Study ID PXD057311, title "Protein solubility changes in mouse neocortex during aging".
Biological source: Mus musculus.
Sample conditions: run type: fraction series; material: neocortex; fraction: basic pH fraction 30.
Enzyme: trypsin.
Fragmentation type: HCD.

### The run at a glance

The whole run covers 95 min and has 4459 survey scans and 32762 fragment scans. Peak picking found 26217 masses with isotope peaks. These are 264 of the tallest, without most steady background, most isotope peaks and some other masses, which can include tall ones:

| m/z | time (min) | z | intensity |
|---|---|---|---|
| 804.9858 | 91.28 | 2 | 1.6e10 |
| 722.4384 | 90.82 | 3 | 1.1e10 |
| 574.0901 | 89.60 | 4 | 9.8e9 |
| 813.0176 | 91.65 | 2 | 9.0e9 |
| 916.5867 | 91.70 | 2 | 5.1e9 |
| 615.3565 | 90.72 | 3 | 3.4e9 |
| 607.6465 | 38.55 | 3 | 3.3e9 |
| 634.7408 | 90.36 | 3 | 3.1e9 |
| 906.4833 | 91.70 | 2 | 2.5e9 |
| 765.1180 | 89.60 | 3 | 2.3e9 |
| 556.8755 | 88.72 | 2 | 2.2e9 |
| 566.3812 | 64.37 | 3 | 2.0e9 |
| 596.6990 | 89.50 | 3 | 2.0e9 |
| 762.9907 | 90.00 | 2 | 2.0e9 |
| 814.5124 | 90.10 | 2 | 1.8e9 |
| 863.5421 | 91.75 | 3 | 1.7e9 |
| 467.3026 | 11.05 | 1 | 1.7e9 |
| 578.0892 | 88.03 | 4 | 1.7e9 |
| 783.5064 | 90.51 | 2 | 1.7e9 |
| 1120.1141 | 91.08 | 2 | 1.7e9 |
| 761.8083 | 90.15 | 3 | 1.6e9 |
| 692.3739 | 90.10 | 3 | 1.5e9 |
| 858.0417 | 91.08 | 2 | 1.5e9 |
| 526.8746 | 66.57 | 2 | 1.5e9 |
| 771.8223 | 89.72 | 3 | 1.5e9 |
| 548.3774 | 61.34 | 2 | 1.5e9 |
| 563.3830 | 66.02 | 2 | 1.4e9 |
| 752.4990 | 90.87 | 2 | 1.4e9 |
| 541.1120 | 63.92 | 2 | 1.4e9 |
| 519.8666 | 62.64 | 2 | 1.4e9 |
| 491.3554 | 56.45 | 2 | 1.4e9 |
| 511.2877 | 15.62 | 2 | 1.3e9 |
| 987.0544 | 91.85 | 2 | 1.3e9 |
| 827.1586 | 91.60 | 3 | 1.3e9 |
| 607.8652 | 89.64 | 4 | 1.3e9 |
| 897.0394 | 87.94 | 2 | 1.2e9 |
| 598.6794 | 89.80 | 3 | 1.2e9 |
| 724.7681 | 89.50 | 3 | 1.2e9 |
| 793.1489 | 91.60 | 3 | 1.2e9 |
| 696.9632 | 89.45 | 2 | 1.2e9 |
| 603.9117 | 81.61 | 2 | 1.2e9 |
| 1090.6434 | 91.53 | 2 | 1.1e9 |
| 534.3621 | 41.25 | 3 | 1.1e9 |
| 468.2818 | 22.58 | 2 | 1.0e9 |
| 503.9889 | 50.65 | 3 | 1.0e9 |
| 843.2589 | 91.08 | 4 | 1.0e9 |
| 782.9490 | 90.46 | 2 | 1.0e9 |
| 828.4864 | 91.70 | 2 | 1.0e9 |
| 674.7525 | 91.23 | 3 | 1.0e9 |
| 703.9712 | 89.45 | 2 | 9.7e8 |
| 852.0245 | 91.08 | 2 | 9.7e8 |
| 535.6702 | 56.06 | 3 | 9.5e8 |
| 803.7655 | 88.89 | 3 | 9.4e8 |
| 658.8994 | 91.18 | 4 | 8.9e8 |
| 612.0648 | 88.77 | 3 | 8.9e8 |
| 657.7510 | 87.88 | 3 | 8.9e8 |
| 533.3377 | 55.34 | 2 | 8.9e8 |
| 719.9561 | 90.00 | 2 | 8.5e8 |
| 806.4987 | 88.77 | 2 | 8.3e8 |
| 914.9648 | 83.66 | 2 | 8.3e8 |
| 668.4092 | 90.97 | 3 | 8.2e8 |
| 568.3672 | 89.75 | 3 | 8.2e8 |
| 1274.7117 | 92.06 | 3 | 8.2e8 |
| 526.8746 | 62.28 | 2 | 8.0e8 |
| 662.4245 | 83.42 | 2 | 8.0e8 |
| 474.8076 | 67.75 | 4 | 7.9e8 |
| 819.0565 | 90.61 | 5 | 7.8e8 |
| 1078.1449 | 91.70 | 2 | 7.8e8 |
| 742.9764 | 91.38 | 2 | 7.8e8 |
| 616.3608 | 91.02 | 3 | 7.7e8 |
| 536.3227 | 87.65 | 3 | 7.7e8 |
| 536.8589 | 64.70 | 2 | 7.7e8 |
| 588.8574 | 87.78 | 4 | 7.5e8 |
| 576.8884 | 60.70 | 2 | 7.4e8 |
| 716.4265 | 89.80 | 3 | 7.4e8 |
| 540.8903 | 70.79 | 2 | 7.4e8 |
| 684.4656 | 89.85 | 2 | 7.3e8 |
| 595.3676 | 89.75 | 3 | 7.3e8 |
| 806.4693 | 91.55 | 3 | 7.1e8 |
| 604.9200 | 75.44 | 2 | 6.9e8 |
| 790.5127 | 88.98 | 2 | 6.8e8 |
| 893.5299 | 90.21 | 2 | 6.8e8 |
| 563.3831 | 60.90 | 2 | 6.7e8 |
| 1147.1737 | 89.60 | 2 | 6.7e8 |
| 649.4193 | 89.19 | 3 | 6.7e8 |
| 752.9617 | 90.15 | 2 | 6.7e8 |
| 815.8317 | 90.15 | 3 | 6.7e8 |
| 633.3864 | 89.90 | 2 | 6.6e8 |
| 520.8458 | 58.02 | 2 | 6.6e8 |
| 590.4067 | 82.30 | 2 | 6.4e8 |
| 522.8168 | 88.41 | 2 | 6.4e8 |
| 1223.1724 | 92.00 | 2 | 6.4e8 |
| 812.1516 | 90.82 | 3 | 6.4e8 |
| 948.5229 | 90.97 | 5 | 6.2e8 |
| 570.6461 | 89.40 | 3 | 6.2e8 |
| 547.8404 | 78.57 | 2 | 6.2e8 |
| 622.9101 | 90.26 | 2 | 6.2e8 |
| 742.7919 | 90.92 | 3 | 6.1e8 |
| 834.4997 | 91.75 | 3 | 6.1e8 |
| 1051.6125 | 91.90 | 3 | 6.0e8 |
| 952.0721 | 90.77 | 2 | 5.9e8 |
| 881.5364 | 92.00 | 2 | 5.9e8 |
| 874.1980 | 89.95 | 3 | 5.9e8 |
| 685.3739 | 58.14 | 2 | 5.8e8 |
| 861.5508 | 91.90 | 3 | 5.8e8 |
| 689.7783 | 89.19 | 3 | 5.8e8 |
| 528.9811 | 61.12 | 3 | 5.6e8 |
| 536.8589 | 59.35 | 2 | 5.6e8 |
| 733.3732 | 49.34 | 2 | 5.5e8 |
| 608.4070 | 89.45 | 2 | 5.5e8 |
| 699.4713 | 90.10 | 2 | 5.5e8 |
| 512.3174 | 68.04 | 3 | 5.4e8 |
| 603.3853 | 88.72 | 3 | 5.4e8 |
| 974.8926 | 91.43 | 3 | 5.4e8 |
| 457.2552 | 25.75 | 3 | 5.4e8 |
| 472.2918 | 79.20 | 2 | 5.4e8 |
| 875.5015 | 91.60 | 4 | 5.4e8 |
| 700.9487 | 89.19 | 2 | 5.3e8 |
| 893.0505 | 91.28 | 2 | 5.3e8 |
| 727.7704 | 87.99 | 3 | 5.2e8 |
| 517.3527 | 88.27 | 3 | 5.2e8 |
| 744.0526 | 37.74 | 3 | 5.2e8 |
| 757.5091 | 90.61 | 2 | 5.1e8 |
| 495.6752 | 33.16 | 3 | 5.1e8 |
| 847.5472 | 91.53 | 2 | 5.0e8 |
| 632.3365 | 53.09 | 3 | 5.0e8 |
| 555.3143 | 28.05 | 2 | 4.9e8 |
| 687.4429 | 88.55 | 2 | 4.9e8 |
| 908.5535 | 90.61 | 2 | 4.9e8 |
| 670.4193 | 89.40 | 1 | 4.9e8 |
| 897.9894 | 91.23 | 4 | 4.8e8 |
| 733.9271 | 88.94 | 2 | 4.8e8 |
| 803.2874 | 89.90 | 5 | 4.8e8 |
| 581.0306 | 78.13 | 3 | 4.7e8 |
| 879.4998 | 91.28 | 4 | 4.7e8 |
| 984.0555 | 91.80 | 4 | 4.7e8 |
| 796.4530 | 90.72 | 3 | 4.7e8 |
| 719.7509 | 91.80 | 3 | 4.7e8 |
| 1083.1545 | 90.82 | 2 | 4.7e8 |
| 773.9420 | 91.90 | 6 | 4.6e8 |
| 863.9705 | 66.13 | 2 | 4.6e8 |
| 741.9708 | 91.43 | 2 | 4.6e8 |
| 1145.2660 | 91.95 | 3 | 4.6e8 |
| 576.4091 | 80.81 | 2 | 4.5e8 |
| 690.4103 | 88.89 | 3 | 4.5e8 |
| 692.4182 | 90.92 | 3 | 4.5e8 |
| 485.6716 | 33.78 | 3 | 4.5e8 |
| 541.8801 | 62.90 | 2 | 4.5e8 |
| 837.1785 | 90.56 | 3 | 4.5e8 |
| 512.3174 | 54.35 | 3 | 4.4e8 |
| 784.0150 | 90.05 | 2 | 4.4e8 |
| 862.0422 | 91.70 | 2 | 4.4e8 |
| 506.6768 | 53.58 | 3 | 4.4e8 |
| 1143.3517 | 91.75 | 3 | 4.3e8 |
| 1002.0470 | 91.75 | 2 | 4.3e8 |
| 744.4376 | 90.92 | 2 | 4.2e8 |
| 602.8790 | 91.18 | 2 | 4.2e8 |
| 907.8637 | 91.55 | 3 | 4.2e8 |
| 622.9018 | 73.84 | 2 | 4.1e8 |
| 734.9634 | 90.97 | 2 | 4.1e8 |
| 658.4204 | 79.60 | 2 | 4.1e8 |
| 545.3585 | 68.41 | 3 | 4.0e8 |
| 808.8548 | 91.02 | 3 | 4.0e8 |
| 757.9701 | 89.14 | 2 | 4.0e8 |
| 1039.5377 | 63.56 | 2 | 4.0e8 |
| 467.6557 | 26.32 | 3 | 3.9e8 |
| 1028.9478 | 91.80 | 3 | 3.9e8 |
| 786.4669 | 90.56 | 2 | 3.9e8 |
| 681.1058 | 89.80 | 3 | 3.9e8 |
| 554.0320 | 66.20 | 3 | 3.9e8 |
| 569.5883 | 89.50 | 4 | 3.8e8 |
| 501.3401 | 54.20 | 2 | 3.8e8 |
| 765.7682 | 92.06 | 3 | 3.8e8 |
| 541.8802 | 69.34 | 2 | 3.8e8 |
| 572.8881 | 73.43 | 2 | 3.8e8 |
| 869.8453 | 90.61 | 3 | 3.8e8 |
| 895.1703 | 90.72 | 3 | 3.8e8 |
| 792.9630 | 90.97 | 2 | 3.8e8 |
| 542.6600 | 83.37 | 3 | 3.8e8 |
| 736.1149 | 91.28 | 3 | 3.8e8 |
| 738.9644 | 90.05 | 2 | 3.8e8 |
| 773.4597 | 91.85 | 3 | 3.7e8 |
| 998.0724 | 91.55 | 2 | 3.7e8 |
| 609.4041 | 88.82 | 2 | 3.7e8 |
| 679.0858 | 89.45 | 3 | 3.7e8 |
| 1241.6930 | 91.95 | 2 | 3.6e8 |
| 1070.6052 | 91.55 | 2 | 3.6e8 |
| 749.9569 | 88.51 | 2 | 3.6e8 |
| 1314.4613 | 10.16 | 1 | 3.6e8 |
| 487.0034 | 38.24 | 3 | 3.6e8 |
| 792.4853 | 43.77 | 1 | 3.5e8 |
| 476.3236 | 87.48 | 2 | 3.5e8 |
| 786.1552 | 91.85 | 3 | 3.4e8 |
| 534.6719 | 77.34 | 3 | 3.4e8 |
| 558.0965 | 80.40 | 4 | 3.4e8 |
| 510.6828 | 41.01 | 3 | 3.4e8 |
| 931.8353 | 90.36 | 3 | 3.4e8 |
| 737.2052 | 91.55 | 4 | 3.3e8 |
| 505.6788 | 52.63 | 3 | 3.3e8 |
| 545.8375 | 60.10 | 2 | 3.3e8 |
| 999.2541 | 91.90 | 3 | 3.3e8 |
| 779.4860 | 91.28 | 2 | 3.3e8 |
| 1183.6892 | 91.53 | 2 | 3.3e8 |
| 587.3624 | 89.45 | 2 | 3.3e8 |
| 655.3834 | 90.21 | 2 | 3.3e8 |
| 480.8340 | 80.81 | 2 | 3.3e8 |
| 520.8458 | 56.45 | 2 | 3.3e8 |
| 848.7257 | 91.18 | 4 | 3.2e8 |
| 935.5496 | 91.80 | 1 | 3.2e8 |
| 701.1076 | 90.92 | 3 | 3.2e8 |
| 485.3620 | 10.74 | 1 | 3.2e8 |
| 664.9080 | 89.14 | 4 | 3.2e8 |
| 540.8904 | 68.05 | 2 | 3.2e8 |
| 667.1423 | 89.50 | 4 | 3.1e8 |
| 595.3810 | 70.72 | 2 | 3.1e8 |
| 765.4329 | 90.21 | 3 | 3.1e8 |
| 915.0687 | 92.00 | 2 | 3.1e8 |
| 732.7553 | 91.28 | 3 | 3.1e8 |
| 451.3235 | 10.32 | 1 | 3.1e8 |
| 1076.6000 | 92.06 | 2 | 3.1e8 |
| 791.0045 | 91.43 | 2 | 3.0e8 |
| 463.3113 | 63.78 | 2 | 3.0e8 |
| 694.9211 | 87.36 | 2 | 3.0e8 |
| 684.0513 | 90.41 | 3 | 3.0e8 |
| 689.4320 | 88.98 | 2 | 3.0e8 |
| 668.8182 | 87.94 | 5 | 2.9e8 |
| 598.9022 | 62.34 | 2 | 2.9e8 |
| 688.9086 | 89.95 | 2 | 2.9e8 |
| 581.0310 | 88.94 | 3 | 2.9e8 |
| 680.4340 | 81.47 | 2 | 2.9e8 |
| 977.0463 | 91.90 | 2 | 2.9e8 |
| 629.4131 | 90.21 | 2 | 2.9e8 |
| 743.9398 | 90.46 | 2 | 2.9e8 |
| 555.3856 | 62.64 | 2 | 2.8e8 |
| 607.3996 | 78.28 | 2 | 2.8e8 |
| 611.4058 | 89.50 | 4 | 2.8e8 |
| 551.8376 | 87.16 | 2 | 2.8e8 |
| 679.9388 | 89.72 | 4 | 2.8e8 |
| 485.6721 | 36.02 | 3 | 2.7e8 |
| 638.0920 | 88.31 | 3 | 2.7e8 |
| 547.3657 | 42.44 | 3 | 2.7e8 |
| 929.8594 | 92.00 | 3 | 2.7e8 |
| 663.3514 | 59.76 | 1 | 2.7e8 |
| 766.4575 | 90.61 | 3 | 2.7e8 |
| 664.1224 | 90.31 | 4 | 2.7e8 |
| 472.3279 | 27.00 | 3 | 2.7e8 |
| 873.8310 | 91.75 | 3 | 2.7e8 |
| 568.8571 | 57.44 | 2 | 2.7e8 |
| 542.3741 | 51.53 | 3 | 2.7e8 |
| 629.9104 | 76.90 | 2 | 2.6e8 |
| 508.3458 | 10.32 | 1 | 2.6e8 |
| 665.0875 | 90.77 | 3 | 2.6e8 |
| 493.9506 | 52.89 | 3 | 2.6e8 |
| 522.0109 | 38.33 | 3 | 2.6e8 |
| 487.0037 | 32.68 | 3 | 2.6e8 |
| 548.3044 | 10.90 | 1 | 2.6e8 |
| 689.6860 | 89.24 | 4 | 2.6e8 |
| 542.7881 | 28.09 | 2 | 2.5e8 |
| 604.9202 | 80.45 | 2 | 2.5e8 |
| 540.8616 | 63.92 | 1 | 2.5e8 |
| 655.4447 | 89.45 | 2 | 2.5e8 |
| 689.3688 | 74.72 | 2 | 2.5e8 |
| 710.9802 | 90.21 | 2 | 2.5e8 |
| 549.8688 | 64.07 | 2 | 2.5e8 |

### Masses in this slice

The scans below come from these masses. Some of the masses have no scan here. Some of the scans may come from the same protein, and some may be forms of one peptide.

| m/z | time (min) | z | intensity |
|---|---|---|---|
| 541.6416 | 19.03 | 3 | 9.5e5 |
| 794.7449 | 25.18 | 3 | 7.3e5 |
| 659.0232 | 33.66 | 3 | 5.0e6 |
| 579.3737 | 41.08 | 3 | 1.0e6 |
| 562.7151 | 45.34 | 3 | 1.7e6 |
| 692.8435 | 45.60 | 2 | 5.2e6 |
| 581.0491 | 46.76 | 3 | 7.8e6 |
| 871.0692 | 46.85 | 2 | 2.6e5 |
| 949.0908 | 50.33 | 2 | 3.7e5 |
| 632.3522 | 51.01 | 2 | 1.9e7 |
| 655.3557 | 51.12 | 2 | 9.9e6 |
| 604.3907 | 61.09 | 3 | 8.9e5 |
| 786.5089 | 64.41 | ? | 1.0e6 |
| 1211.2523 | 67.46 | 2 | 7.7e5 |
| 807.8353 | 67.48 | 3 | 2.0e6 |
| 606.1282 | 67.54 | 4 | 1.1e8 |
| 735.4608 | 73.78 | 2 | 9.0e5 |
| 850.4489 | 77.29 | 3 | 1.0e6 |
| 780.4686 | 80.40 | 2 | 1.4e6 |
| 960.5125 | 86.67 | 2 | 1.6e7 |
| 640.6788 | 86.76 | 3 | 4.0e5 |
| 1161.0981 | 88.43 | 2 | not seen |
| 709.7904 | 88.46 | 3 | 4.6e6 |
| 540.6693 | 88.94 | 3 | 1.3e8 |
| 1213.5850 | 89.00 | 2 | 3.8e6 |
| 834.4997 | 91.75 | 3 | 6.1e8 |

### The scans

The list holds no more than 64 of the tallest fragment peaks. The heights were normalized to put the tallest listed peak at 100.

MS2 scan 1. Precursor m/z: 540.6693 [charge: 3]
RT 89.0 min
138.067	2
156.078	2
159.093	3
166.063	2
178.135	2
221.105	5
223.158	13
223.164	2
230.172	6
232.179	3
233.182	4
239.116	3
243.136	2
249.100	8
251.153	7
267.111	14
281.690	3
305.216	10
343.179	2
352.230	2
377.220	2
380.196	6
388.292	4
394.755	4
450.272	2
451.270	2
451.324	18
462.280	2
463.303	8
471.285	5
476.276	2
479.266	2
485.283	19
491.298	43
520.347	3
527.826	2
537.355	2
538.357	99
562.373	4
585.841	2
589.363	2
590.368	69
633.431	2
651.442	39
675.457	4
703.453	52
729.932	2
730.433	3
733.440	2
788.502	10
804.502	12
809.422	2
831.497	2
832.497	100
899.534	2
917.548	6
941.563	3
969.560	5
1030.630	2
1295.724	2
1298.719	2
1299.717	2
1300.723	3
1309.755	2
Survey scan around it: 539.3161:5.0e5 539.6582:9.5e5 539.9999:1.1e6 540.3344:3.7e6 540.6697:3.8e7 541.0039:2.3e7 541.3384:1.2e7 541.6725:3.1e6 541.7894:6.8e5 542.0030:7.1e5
Annotated peaks:
W immonium	159.09
internal HI-CO	223.16
internal EH-CO	239.12
internal LE	243.14
internal EH-H2O	249.10
internal HI	251.15
internal EH	267.11
cleaved tag	305.22
internal LEH	380.20
y4^2	394.76
y5-H2O^2	450.27
y1	451.32
a1	463.30
b5-H2O^2	476.28
internal VLEH	479.27
b5^2	485.28
b1	491.30
y2-H2O	520.35
y2	538.36
a2	562.37
b2	590.37
y3-H2O	633.43
y3	651.44
a3	675.46
b3	703.45
y4	788.50
a4	804.50
b4	832.50
y5-H2O	899.53
y5	917.55
a5	941.56
b5	969.56
y6	1030.63
Match: [TMTpro]-WVLEHISK[TMTpro] - firm

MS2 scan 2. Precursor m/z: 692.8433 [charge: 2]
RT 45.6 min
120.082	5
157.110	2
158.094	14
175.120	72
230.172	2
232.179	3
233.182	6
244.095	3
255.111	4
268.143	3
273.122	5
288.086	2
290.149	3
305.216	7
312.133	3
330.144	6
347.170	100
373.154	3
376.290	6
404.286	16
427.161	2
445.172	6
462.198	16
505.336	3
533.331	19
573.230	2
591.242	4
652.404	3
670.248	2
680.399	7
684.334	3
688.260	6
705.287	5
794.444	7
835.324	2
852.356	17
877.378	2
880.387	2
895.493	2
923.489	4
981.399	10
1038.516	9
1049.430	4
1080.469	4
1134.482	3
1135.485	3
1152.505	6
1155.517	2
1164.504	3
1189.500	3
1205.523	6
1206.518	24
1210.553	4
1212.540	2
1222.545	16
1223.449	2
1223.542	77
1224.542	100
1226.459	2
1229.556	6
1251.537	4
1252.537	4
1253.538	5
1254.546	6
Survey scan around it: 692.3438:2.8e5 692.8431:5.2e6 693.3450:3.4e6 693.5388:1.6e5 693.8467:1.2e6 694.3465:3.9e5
Annotated peaks:
F immonium	120.08
y1-H2O	157.11
y1-NH3	158.09
y1	175.12
internal NE	244.10
y2-NH3	273.12
internal DGD	288.09
y2	290.15
cleaved tag	305.22
y3-NH3	330.14
y3	347.17
a1	376.29
b1	404.29
y4-NH3	445.17
y4	462.20
a2	505.34
b2	533.33
y5-H2O	573.23
y5	591.24
a3	652.40
b3	680.40
parent-NH3^2	684.33
y6-NH3	688.26
y6	705.29
b4	794.44
y7-NH3	835.32
y7	852.36
a5	895.49
b5	923.49
y8	981.40
b6	1038.52
Match: [TMTpro]-VEFNEDGDR - firm

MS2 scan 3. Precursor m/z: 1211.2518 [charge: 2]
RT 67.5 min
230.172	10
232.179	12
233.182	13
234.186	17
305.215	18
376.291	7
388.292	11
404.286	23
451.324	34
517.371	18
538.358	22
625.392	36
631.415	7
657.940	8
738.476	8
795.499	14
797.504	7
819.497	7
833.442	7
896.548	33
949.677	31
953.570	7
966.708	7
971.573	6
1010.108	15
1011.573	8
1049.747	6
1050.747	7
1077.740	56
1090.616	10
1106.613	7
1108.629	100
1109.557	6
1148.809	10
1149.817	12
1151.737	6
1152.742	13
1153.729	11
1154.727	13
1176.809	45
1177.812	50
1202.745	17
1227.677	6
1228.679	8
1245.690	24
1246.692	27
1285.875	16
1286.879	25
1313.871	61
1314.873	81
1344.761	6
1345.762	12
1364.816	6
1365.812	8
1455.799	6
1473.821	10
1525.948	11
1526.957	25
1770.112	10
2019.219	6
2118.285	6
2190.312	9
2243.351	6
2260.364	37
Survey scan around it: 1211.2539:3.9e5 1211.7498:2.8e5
Annotated peaks:
cleaved tag	305.22
a1	376.29
b1	404.29
y1	451.32
b2	517.37
y2	538.36
y3	625.39
y4	738.48
y5	795.50
internal K[TMTpro]QVH	797.50
y6	896.55
b3	949.68
y7	1011.57
a4	1049.75
a4 M+1	1050.75
b4	1077.74
y8-H2O	1090.62
y8	1108.63
a5	1148.81
a5 M+1	1149.82
b5	1176.81
b5 M+1	1177.81
parent-NH3^2	1202.75
y9-H2O	1227.68
y9-H2O M+1	1228.68
y9	1245.69
y9 M+1	1246.69
a6	1285.88
a6 M+1	1286.88
b6	1313.87
b6 M+1	1314.87
y10	1344.76
y11-NH3	1455.80
b8	1525.95
Match: [TMTpro]-VLK[TMTpro]QVHPDTGISSK[TMTpro] - firm

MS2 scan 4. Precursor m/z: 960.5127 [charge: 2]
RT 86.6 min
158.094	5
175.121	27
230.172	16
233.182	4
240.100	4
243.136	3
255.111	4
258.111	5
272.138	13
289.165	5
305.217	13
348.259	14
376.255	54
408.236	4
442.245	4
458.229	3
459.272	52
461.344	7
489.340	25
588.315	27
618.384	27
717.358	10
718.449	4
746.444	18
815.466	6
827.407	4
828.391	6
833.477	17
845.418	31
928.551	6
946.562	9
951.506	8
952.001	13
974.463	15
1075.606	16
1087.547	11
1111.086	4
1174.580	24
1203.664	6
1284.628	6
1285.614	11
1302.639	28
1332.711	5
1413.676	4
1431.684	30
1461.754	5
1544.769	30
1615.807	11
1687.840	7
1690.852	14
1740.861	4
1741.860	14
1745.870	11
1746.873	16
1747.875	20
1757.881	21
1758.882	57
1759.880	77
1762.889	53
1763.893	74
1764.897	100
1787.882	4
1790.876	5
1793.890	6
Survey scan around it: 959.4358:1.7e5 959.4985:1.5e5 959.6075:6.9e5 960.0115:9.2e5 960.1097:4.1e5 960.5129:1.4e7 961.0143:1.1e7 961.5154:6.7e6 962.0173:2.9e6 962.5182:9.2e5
Annotated peaks:
y1-NH3	158.09
y1	175.12
internal EQ-H2O	240.10
internal IE	243.14
internal EQ	258.11
y2-NH3	272.14
y2	289.17
cleaved tag	305.22
a1	348.26
b1	376.26
y4-NH3	442.25
internal IEQS	458.23
y4	459.27
a2	461.34
b2	489.34
y5	588.32
b3	618.38
y6	717.36
a4	718.45
b4	746.44
b5-H2O	815.47
y7-H2O	827.41
y7-NH3	828.39
b5	833.48
y7	845.42
b6-H2O	928.55
b6	946.56
parent-H2O^2	951.51
parent-NH3^2	952.00
y8	974.46
b7	1075.61
y9	1087.55
y10	1174.58
b8	1203.66
y11-H2O	1284.63
y11-NH3	1285.61
y11	1302.64
b9	1332.71
y12-H2O	1413.68
y12	1431.68
b10	1461.75
y13	1544.77
Match: [TMTpro]-AIEQSIEQEEGLNR - firm

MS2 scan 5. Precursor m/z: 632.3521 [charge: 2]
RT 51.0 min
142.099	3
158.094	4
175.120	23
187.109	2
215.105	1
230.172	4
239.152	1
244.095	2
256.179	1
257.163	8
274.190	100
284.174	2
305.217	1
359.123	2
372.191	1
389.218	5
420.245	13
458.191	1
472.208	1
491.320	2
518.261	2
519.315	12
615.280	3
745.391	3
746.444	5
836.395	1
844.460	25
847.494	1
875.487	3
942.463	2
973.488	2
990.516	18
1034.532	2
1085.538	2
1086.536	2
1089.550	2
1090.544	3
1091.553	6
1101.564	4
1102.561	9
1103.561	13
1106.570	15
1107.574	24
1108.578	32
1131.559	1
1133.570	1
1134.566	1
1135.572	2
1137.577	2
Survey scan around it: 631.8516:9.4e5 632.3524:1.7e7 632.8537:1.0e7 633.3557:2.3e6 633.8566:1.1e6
Annotated peaks:
y1-NH3	158.09
y1	175.12
internal DV-CO	187.11
internal DV	215.11
internal NE	244.10
y2-H2O	256.18
y2-NH3	257.16
y2	274.19
cleaved tag	305.22
internal NED	359.12
y3-NH3	372.19
y3	389.22
b1	420.25
internal NEDV	458.19
internal LNED	472.21
a2	491.32
y4	518.26
b2	519.32
y5-NH3	615.28
y6	745.39
b4	746.44
y7	844.46
a5	847.49
b5	875.49
b6-NH3	973.49
b6	990.52
Match: [TMTpro]-DVLNEDVR - firm

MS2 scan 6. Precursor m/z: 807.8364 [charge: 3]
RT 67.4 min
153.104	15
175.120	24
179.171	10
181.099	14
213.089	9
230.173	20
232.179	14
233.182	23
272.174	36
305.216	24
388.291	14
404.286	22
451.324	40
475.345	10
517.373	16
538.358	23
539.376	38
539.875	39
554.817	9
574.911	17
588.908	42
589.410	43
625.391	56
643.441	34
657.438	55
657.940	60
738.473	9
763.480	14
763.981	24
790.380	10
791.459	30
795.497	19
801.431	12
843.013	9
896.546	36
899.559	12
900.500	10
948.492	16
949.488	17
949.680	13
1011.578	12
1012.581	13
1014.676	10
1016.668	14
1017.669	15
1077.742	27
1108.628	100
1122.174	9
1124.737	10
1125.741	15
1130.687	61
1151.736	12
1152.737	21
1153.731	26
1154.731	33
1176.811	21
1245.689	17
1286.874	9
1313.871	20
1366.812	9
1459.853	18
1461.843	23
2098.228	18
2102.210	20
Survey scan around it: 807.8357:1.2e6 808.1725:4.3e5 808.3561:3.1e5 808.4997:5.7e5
The same neutral mass as scan 3, in a different charge state and at about the same time. The peaks in common include scan 3's y2, y3, y4, y5, y6, y7, y8 and y9.
Annotated peaks:
internal PD	213.09
cleaved tag	305.22
b1	404.29
y1	451.32
b3^2	475.35
b2	517.37
y2	538.36
b4^2	539.38
b4^2 M+1	539.88
y8^2	554.82
b5^2	588.91
b5^2 M+1	589.41
y3	625.39
b6^2	657.44
b6^2 M+1	657.94
y4	738.47
b8^2	763.48
b8^2 M+1	763.98
y5	795.50
y6	896.55
b3	949.68
y7	1011.58
y7 M+1	1012.58
b4	1077.74
y8	1108.63
b5	1176.81
y9	1245.69
b6	1313.87
Match: [TMTpro]-VLK[TMTpro]QVHPDTGISSK[TMTpro] - firm

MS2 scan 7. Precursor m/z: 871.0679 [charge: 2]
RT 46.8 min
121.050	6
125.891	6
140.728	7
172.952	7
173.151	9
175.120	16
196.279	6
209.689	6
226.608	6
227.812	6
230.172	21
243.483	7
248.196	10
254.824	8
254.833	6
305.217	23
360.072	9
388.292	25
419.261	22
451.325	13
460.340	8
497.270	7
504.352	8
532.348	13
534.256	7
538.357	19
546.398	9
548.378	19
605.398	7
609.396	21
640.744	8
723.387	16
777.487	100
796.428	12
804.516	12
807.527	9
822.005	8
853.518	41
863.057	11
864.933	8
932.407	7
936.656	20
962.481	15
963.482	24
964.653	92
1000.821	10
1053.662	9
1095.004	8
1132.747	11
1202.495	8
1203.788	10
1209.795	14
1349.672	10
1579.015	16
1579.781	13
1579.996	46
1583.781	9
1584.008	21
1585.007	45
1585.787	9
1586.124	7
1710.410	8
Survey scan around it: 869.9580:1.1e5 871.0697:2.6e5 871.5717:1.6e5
Annotated peaks:
cleaved tag	305.22
b1	419.26
y1	451.33
a2	504.35
b2	532.35
y2	538.36
y6^2	605.40
y3	609.40
y5	777.49
a3	936.66
b3	964.65
b5	1132.75
b6	1203.79
y6	1209.80
Match: [TMTpro]-NLK[TMTpro]PAASK[TMTpro] - firm

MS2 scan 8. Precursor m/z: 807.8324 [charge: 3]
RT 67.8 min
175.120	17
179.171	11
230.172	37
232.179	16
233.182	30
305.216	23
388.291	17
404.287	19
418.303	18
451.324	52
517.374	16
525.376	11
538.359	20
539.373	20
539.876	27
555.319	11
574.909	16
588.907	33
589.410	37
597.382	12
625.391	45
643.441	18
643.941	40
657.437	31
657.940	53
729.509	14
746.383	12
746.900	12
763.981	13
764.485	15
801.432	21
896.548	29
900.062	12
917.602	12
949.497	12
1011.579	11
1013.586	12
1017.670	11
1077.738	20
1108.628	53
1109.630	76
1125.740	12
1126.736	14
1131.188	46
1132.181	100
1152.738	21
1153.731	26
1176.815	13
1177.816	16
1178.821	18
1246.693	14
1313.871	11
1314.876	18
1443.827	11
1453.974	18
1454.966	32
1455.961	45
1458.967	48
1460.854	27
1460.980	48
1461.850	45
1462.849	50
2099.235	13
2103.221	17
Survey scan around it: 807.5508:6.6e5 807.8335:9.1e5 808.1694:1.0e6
The same precursor as scan 6 and at about the same time. Recurring here: that scan's b6, b6^2, y1, y2, y3, y6, y7 and y8.
Annotated peaks:
cleaved tag	305.22
b1	404.29
y1	451.32
b2	517.37
y2	538.36
b4^2	539.37
b5^2	588.91
b5^2 M+1	589.41
y3	625.39
b6^2	657.44
y6	896.55
y7	1011.58
b4	1077.74
y8	1108.63
b5	1176.82
b5 M+1	1177.82
b5 M+2	1178.82
b6	1313.87
b6 M+1	1314.88
Match: [TMTpro]-VLK[TMTpro]QVHPDTGISSK[TMTpro] - firm

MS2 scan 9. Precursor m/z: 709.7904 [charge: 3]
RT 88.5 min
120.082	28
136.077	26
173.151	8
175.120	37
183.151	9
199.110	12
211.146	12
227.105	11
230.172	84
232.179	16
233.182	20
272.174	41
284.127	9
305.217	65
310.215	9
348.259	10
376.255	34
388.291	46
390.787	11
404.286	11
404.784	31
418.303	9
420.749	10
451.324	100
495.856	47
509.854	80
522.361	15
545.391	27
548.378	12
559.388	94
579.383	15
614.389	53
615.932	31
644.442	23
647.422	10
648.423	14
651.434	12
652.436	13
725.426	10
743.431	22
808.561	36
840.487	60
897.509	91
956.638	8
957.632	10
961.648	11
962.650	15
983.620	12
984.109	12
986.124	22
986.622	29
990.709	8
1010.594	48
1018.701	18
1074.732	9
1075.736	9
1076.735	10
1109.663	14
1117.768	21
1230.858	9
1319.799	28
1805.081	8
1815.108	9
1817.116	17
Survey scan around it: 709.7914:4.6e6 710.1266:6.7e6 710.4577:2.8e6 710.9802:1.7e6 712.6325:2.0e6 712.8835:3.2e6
Annotated peaks:
Y immonium	136.08
internal PL-CO	183.15
internal PE-CO	199.11
internal PL	211.15
internal PE	227.11
internal GPE	284.13
cleaved tag	305.22
internal PLV	310.22
a1	348.26
b1	376.26
b2^2	404.78
y4^2	420.75
y1	451.32
b4^2	509.85
b5^2	559.39
y2	614.39
b6^2	615.93
b7^2	644.44
y3-H2O	725.43
y3	743.43
b2	808.56
y4	840.49
y5	897.51
a4	990.71
y6	1010.59
b4	1018.70
y7	1109.66
b5	1117.77
b6	1230.86
y9	1319.80
Match: [TMTpro]-AK[TMTpro]PLVLGPEYK[TMTpro] - firm

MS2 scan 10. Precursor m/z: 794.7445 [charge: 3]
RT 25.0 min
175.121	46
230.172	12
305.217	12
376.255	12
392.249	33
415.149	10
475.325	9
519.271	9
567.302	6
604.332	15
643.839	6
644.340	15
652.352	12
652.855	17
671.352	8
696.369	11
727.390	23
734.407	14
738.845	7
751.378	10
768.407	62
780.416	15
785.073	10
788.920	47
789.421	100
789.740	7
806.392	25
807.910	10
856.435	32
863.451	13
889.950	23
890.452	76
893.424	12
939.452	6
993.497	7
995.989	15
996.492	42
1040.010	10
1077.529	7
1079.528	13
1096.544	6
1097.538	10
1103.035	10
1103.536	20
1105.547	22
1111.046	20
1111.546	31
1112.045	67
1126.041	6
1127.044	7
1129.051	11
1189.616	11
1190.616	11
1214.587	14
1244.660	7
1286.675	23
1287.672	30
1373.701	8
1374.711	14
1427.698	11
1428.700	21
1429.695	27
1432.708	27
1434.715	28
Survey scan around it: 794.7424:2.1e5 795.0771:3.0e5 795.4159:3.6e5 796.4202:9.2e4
Annotated peaks:
y1	175.12
cleaved tag	305.22
b1	392.25
internal PDSD	415.15
b3	604.33
y12-NH3^2	643.84
y12^2	652.35
y12^2 M+1	652.86
y6	671.35
y7-NH3	751.38
y7	768.41
y15^2	788.92
b5	806.39
b13^2	807.91
b14^2	856.44
y17^2	889.95
b6	893.42
y19^2	995.99
b8	1079.53
y11-NH3	1189.62
y11-NH3 M+1	1190.62
y12-NH3	1286.68
y12-NH3 M+1	1287.67
y13-NH3	1373.70
Match: [TMTpro]-SPDSDSVSPGPQRPPPSSQR - good

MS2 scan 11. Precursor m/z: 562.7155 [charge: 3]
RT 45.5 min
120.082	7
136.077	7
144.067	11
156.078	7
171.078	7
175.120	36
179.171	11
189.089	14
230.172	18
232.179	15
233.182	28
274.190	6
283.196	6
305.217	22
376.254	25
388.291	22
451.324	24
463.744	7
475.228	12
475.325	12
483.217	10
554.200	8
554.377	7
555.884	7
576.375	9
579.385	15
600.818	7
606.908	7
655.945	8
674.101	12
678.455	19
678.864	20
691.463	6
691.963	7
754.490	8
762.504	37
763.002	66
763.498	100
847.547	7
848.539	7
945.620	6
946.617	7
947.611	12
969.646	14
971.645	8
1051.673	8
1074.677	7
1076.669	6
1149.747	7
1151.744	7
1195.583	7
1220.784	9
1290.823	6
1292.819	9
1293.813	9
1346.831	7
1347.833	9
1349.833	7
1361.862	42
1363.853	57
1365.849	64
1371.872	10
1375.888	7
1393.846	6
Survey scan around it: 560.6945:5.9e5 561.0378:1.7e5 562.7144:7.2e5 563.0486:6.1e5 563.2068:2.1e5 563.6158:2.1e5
Annotated peaks:
cleaved tag	305.22
b1	376.25
y1	451.32
b2	475.33
b5^2	554.38
y4^2	555.88
b3	576.38
y2	579.39
y6^2	655.95
y3	678.46
Match: [TMTpro]-AVTK[TMTpro]VQK[TMTpro] - good

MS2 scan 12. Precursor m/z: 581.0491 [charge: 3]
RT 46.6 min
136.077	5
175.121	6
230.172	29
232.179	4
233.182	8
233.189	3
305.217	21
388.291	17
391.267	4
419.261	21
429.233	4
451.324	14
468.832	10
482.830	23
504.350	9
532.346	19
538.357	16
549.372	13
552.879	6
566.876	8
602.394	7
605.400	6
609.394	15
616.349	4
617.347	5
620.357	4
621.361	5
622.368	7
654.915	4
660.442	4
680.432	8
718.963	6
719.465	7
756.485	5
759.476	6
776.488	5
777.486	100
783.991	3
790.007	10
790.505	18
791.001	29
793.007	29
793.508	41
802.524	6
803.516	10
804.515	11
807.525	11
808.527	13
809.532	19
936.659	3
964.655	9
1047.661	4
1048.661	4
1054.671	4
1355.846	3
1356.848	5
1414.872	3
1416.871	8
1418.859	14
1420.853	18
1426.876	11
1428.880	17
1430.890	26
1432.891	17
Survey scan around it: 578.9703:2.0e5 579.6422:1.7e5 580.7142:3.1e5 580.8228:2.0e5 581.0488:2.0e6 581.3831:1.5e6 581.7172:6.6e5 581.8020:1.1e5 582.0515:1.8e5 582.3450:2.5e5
The same neutral mass as scan 7, at another charge and at about the same time. Recurring here: that scan's b1, b2, b3, y1, y2, y3, y5 and y6^2.
Annotated peaks:
cleaved tag	305.22
a1	391.27
b1	419.26
y1	451.32
b3^2	482.83
a2	504.35
b2	532.35
y2	538.36
b5^2	566.88
b6^2	602.39
y6^2	605.40
y3	609.39
y4	680.43
y5-H2O	759.48
y5	777.49
a3	936.66
b3	964.66
Match: [TMTpro]-NLK[TMTpro]PAASK[TMTpro] - firm

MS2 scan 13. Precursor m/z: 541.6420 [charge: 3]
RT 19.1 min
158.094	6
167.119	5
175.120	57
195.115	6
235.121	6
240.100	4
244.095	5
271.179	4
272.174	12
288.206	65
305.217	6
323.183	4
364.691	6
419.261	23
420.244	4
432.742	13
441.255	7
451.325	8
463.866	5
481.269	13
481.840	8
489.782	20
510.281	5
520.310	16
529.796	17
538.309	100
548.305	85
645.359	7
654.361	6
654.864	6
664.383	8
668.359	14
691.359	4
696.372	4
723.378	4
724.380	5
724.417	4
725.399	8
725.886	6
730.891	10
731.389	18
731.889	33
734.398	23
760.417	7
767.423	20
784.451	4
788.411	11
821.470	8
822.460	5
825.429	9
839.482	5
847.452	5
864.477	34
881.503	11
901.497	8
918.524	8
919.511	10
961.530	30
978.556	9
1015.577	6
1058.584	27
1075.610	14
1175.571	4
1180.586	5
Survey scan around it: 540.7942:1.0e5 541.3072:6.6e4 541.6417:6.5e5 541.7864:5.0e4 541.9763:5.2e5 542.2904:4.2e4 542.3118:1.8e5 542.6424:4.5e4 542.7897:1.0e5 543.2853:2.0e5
Annotated peaks:
y1-NH3	158.09
internal PP-CO	167.12
y1	175.12
internal PP	195.12
internal NE	244.10
y2-NH3	271.18
y2	288.21
cleaved tag	305.22
b1	419.26
y7-NH3^2	432.74
y7^2	441.26
y8-NH3^2	481.27
y8^2	489.78
a2	520.31
y9-NH3^2	529.80
y9^2	538.31
b2	548.31
b3	645.36
b9^2	668.36
internal PPPRNE	691.36
y6-NH3	767.42
y6	784.45
y7-NH3	864.48
y7	881.50
y8-NH3	961.53
y8	978.56
y9-NH3	1058.58
y9	1075.61
Match: [TMTpro]-NEPPPPRNELR - firm

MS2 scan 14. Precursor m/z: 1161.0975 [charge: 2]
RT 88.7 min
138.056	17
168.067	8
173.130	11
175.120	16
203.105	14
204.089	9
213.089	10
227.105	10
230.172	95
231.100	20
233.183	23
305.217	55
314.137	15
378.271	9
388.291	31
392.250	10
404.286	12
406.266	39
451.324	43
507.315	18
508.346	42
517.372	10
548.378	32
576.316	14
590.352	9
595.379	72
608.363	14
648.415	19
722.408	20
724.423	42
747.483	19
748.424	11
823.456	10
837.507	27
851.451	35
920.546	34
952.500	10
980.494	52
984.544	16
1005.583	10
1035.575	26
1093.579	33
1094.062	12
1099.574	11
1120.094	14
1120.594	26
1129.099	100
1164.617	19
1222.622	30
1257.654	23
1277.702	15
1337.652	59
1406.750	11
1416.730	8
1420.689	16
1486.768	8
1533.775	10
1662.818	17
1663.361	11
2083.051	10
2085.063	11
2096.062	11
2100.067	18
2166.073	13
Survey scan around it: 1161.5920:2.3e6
Annotated peaks:
cleaved tag	305.22
a1	378.27
b1	406.27
y1	451.32
b2	507.32
y2	508.35
b3-H2O	590.35
y3	595.38
b3	608.36
b4	722.41
y4	724.42
a5	823.46
y5	837.51
b5	851.45
y6-CH4SO	920.55
a6	952.50
b6	980.49
y6	984.54
y7-CH4SO	1035.58
b7	1093.58
y7	1099.57
parent-CH4SO^2	1129.10
y8-CH4SO	1164.62
b8	1222.62
y9-CH4SO	1277.70
b9	1337.65
y10-CH4SO	1406.75
b10-CH4SO	1420.69
b11-CH4SO	1533.78
b12-CH4SO	1662.82
Match: [TMTpro]-TTTNEELEDM[Oxidation]LESGK[TMTpro] - firm

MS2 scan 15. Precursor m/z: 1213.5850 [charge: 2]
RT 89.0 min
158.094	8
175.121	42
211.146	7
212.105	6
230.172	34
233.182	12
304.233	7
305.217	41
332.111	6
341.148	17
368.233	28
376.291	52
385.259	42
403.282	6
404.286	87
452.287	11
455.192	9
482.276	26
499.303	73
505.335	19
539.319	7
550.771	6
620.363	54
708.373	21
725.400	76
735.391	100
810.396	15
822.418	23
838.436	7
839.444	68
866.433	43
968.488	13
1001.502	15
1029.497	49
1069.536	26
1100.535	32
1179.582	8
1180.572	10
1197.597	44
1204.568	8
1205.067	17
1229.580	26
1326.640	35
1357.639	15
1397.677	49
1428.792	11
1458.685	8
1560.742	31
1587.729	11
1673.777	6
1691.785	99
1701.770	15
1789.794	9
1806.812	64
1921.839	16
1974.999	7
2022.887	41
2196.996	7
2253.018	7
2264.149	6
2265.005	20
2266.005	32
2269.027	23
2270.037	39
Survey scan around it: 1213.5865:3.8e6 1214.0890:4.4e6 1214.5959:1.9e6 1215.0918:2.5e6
Annotated peaks:
y1-NH3	158.09
y1	175.12
internal PL	211.15
internal NP	212.11
cleaved tag	305.22
internal TDD	332.11
internal ENP	341.15
y3-NH3	368.23
a1	376.29
y3	385.26
b1	404.29
internal NPEN	455.19
y4-NH3	482.28
y4	499.30
b2	505.34
b3	620.36
y6-NH3	708.37
y6	725.40
b4	735.39
y7-NH3	822.42
a5	838.44
y7	839.44
b5	866.43
y8	968.49
a6	1001.50
b6	1029.50
y9	1069.54
b7	1100.54
y10-H2O	1179.58
y10-NH3	1180.57
y10	1197.60
parent-NH3^2	1205.07
b8	1229.58
y11	1326.64
b9	1357.64
y12	1397.68
b10	1458.69
y13	1560.74
b11	1587.73
y14-H2O	1673.78
y14	1691.79
b12	1701.77
y15-NH3	1789.79
y15	1806.81
y16	1921.84
y17	2022.89
Match: [TMTpro]-VTDDMYAEQTENPENPLR - firm

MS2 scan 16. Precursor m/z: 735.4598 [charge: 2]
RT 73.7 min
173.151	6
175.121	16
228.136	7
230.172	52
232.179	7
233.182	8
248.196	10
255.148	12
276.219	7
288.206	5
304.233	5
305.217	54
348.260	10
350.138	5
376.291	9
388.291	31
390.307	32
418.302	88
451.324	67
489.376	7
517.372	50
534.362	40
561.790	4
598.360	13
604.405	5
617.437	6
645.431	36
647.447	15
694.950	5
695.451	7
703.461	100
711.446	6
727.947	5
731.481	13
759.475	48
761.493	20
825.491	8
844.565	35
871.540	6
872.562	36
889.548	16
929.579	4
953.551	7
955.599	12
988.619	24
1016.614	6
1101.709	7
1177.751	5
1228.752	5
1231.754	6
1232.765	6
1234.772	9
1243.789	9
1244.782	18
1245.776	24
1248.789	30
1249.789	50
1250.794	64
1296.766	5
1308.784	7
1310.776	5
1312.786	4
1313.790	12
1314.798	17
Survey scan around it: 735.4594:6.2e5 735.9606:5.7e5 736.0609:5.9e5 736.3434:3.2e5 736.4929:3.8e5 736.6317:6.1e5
Annotated peaks:
cleaved tag	305.22
a1	390.31
b1	418.30
y1	451.32
a2	489.38
b2	517.37
y2-CH4SO	534.36
y2	598.36
a3	617.44
b3	645.43
y3-CH4SO	647.45
parent-CH4SO^2	703.46
y3	711.45
a4	731.48
b4	759.48
y4-CH4SO	761.49
y4	825.49
a5	844.57
b5	872.56
y5-CH4SO	889.55
y5	953.55
b6-CH4SO	955.60
y6-CH4SO	988.62
Match: [TMTpro]-LVQNIM[Oxidation]K[TMTpro] - firm

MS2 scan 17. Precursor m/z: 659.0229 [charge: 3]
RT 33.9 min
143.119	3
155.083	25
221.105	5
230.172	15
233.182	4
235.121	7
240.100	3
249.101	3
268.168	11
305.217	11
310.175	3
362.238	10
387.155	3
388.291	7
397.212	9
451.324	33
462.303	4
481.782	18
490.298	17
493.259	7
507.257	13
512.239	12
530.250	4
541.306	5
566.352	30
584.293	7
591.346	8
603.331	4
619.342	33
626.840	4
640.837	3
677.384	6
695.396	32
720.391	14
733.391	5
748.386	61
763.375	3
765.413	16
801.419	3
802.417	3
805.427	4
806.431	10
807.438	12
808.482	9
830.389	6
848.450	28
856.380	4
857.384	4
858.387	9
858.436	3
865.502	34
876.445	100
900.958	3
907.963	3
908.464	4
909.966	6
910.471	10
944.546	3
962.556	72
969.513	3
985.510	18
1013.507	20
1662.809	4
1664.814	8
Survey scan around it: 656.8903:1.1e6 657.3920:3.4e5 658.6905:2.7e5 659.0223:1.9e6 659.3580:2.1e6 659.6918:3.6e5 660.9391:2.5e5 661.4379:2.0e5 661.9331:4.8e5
Annotated peaks:
internal PG	155.08
internal HP	235.12
internal PGL	268.17
cleaved tag	305.22
b1	362.24
internal QEE	387.16
internal PGLE	397.21
y1	451.32
a2	462.30
y6^2	481.78
b2	490.30
b6^2	507.26
internal PGLED	512.24
y7-H2O^2	541.31
y2	566.35
b8^2	584.29
a3	591.35
b3	619.34
b9^2	640.84
y3-H2O	677.38
y3	695.40
a4	720.39
b4	748.39
y4	808.48
a5	848.45
b5-H2O	858.44
y5	865.50
b5	876.45
y6-H2O	944.55
y6	962.56
a6	985.51
b6	1013.51
Match: [TMTpro]-GQEEQHPGLEDK[TMTpro] - firm

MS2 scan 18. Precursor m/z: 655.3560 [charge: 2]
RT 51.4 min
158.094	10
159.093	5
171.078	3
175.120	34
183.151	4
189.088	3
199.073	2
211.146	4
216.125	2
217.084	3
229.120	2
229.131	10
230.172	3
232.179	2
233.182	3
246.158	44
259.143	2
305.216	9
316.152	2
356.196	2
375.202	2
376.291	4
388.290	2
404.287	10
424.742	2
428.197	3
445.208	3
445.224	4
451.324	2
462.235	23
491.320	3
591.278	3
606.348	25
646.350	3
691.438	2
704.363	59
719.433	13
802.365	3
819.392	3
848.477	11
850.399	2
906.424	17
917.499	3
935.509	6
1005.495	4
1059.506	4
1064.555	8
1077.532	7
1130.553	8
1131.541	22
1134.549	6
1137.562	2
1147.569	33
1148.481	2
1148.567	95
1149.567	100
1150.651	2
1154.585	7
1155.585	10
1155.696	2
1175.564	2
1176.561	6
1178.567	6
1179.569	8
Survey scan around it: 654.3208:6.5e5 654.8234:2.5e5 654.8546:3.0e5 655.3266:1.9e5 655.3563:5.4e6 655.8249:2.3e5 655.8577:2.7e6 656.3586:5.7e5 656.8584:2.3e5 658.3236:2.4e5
Annotated peaks:
y1-NH3	158.09
y1	175.12
internal ES-CO	189.09
internal ES-H2O	199.07
internal ES	217.08
internal DL	229.12
y2-NH3	229.13
y2	246.16
cleaved tag	305.22
internal SDL	316.15
y3	375.20
a1	376.29
b1	404.29
y4-NH3	445.21
y4	462.24
b2	491.32
y5	591.28
b3	606.35
parent-H2O^2	646.35
a4	691.44
y6	704.36
b4	719.43
y7-NH3	802.37
y7	819.39
b5	848.48
y8	906.42
b6-H2O	917.50
b6	935.51
b7	1064.56
Match: [TMTpro]-VSDLESEAR - firm

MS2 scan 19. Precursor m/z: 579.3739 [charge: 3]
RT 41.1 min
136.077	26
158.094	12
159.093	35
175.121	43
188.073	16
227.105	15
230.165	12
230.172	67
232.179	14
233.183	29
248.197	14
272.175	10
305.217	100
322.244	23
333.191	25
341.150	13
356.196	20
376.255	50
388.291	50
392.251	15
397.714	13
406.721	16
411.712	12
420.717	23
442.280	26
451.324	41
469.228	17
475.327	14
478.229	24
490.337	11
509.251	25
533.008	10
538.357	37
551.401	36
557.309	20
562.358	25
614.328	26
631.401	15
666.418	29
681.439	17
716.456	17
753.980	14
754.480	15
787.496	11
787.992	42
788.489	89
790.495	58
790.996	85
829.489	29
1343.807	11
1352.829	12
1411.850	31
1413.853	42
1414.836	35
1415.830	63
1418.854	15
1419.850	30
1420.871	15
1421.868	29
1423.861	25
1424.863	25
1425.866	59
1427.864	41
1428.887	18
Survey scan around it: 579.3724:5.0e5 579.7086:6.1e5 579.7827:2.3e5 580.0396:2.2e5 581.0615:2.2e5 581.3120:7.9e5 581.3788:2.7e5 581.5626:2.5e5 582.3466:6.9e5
Annotated peaks:
Y immonium	136.08
cleaved tag	305.22
b1	376.26
y1	451.32
b2	475.33
y2	538.36
y5^2	631.40
y3	666.42
y4	829.49
Match: [TMTpro]-AVK[TMTpro]YQSK[TMTpro] - good

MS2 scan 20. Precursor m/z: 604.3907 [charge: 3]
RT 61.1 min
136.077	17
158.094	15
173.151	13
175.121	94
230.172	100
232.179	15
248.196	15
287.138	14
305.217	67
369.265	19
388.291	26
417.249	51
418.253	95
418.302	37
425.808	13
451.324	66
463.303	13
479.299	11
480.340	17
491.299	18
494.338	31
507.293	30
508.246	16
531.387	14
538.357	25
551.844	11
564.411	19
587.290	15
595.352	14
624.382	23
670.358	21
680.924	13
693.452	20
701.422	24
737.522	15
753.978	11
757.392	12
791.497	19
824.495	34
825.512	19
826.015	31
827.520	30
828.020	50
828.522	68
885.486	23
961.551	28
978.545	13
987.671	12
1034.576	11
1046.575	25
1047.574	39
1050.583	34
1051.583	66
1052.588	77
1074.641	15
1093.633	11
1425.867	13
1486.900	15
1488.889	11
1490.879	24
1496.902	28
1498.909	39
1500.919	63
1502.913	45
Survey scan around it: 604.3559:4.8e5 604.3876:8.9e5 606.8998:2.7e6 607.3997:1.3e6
Annotated peaks:
cleaved tag	305.22
b1^2	369.27
b2^2	425.81
y1	451.32
b3^2	494.34
y2	564.41
b5^2	624.38
b6^2	680.92
y3	693.45
b1	737.52
y4	824.50
y5	961.55
b3	987.67
y6	1074.64
Match: [TMTpro]-K[TMTpro]LHMELK[TMTpro] - firm

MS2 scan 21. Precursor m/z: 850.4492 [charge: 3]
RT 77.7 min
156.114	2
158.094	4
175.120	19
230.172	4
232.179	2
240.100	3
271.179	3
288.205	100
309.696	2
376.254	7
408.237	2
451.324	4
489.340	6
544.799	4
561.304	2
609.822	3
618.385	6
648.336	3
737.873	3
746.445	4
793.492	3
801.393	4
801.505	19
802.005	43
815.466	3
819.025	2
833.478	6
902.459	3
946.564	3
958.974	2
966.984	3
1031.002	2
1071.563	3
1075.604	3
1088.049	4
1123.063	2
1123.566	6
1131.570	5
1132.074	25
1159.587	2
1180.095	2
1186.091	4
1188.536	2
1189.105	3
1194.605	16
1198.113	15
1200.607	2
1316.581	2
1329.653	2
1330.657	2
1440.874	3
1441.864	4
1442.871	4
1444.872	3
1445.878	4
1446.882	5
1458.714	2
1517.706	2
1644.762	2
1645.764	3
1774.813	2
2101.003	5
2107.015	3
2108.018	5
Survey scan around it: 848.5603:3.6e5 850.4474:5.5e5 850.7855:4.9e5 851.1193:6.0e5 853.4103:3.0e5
Against scan 4, the neutral mass is about 629.31 Da heavier. The peaks in common include that scan's b1, b2, b3, b4, b5, b6, b7 and y1.
Annotated peaks:
y1-NH3	158.09
y1	175.12
y2-NH3	271.18
y2	288.21
b1	376.25
b2	489.34
y10^2	544.80
y5	561.30
b3	618.39
y6	648.34
y13^2	737.87
b4	746.45
b5-H2O	815.47
b5	833.48
y16^2	902.46
b6	946.56
y18^2	1031.00
y10-NH3	1071.56
b7	1075.60
b18-NH3^2	1123.06
b18-NH3^2 M+1	1123.57
b18^2	1131.57
y11-NH3	1200.61
y12-NH3	1329.65
y12-NH3 M+1	1330.66
Match: [TMTpro]-AIEQSIEQEEGLNRSSADLR - firm

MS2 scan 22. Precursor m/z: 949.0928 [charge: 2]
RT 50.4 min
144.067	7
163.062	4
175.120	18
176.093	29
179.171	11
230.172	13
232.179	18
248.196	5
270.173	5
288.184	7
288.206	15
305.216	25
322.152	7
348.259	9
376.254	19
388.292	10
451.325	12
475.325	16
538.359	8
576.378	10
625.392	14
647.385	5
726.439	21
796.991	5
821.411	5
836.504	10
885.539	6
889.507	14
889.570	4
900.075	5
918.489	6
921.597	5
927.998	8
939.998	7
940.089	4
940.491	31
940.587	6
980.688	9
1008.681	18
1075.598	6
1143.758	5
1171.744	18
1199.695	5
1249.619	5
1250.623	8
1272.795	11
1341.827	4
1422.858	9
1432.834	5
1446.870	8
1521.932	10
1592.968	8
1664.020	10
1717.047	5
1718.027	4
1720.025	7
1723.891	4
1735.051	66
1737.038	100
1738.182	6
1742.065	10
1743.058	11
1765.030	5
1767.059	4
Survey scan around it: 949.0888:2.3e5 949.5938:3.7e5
Annotated peaks:
cleaved tag	305.22
a1	348.26
b1	376.25
y1	451.33
b2	475.33
y2	538.36
b3	576.38
y3	625.39
y4	726.44
y5	889.51
parent-H2O^2	940.09
parent-NH3^2	940.59
a4	980.69
b4	1008.68
a5	1143.76
b5	1171.74
b6	1272.80
b7-H2O	1341.83
y7	1422.86
b8	1446.87
y8	1521.93
Match: [TMTpro]-AVTK[TMTpro]YTSSK[TMTpro] - firm

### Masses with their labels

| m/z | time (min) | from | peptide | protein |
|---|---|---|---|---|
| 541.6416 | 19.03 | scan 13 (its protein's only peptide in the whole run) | [TMTpro]-NEPPPPRNELR | Sltm (rests on one peptide) |
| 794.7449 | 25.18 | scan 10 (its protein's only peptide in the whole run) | [TMTpro]-SPDSDSVSPGPQRPPPSSQR | Zfr2 (rests on one peptide) |
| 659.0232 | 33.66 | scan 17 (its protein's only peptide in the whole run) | [TMTpro]-GQEEQHPGLEDK[TMTpro] | Rtn1 (rests on one peptide) |
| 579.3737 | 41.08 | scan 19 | [TMTpro]-AVK[TMTpro]YQSK[TMTpro] | Stx1b (or a close relative) |
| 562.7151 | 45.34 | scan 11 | [TMTpro]-AVTK[TMTpro]VQK[TMTpro] | H2bc18 |
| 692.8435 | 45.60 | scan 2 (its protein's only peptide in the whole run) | [TMTpro]-VEFNEDGDR | Grin1 (rests on one peptide) |
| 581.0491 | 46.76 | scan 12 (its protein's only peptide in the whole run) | [TMTpro]-NLK[TMTpro]PAASK[TMTpro] | Pdlim4 (rests on one peptide) |
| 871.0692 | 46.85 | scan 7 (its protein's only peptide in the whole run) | [TMTpro]-NLK[TMTpro]PAASK[TMTpro] | Pdlim4 (rests on one peptide) |
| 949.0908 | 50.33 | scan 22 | [TMTpro]-AVTK[TMTpro]YTSSK[TMTpro] | H2bc18 (or a close relative) |
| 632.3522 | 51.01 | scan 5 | [TMTpro]-DVLNEDVR | Rock2 |
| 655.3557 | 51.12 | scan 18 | [TMTpro]-VSDLESEAR | Lamc1 |
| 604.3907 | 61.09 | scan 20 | [TMTpro]-K[TMTpro]LHMELK[TMTpro] | Rock2 |
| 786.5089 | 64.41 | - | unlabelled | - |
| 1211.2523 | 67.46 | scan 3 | [TMTpro]-VLK[TMTpro]QVHPDTGISSK[TMTpro] | H2bc18 (or a close relative) |
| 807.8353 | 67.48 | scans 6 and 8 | [TMTpro]-VLK[TMTpro]QVHPDTGISSK[TMTpro] | H2bc18 (or a close relative) |
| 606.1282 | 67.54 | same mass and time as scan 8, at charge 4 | [TMTpro]-VLK[TMTpro]QVHPDTGISSK[TMTpro] | H2bc18 (or a close relative) |
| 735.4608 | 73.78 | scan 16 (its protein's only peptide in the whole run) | [TMTpro]-LVQNIM[Oxidation]K[TMTpro] | Nfs1 (rests on one peptide) |
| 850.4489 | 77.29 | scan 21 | [TMTpro]-AIEQSIEQEEGLNRSSADLR | Stx1b |
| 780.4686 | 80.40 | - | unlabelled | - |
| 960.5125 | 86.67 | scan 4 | [TMTpro]-AIEQSIEQEEGLNR | Stx1b |
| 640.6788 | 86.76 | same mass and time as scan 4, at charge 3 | [TMTpro]-AIEQSIEQEEGLNR | Stx1b |
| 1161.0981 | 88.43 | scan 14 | [TMTpro]-TTTNEELEDM[Oxidation]LESGK[TMTpro] | Stx1b |
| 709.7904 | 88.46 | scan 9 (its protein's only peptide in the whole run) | [TMTpro]-AK[TMTpro]PLVLGPEYK[TMTpro] | Galnt7 (rests on one peptide) |
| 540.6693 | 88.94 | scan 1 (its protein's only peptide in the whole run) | [TMTpro]-WVLEHISK[TMTpro] | Exog (rests on one peptide) |
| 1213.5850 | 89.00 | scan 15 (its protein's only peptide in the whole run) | [TMTpro]-VTDDMYAEQTENPENPLR | Qrich1 (rests on one peptide) |
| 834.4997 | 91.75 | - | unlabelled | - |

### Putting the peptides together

- Scans 3, 6, 8, 11 and 22: 3 peptides of Histone H2B type 2-B (H2bc18, Q64525). These scans cover residues 18-24, 45-58 and 118-126 of its 126 residues. 2 of the peptides could also come from a close relative.
- Scans 4, 14, 19 and 21: 4 peptides of Syntaxin-1B (Stx1b, P61264). These scans cover residues 94-113, 158-172 and 253-259 of its 288 residues. 1 of the peptides could also come from a close relative.
- Scans 5 and 20: 2 peptides of Rho-associated protein kinase 2 (Rock2, P70336). These scans cover residues 783-790 and 1065-1071 of its 1388 residues.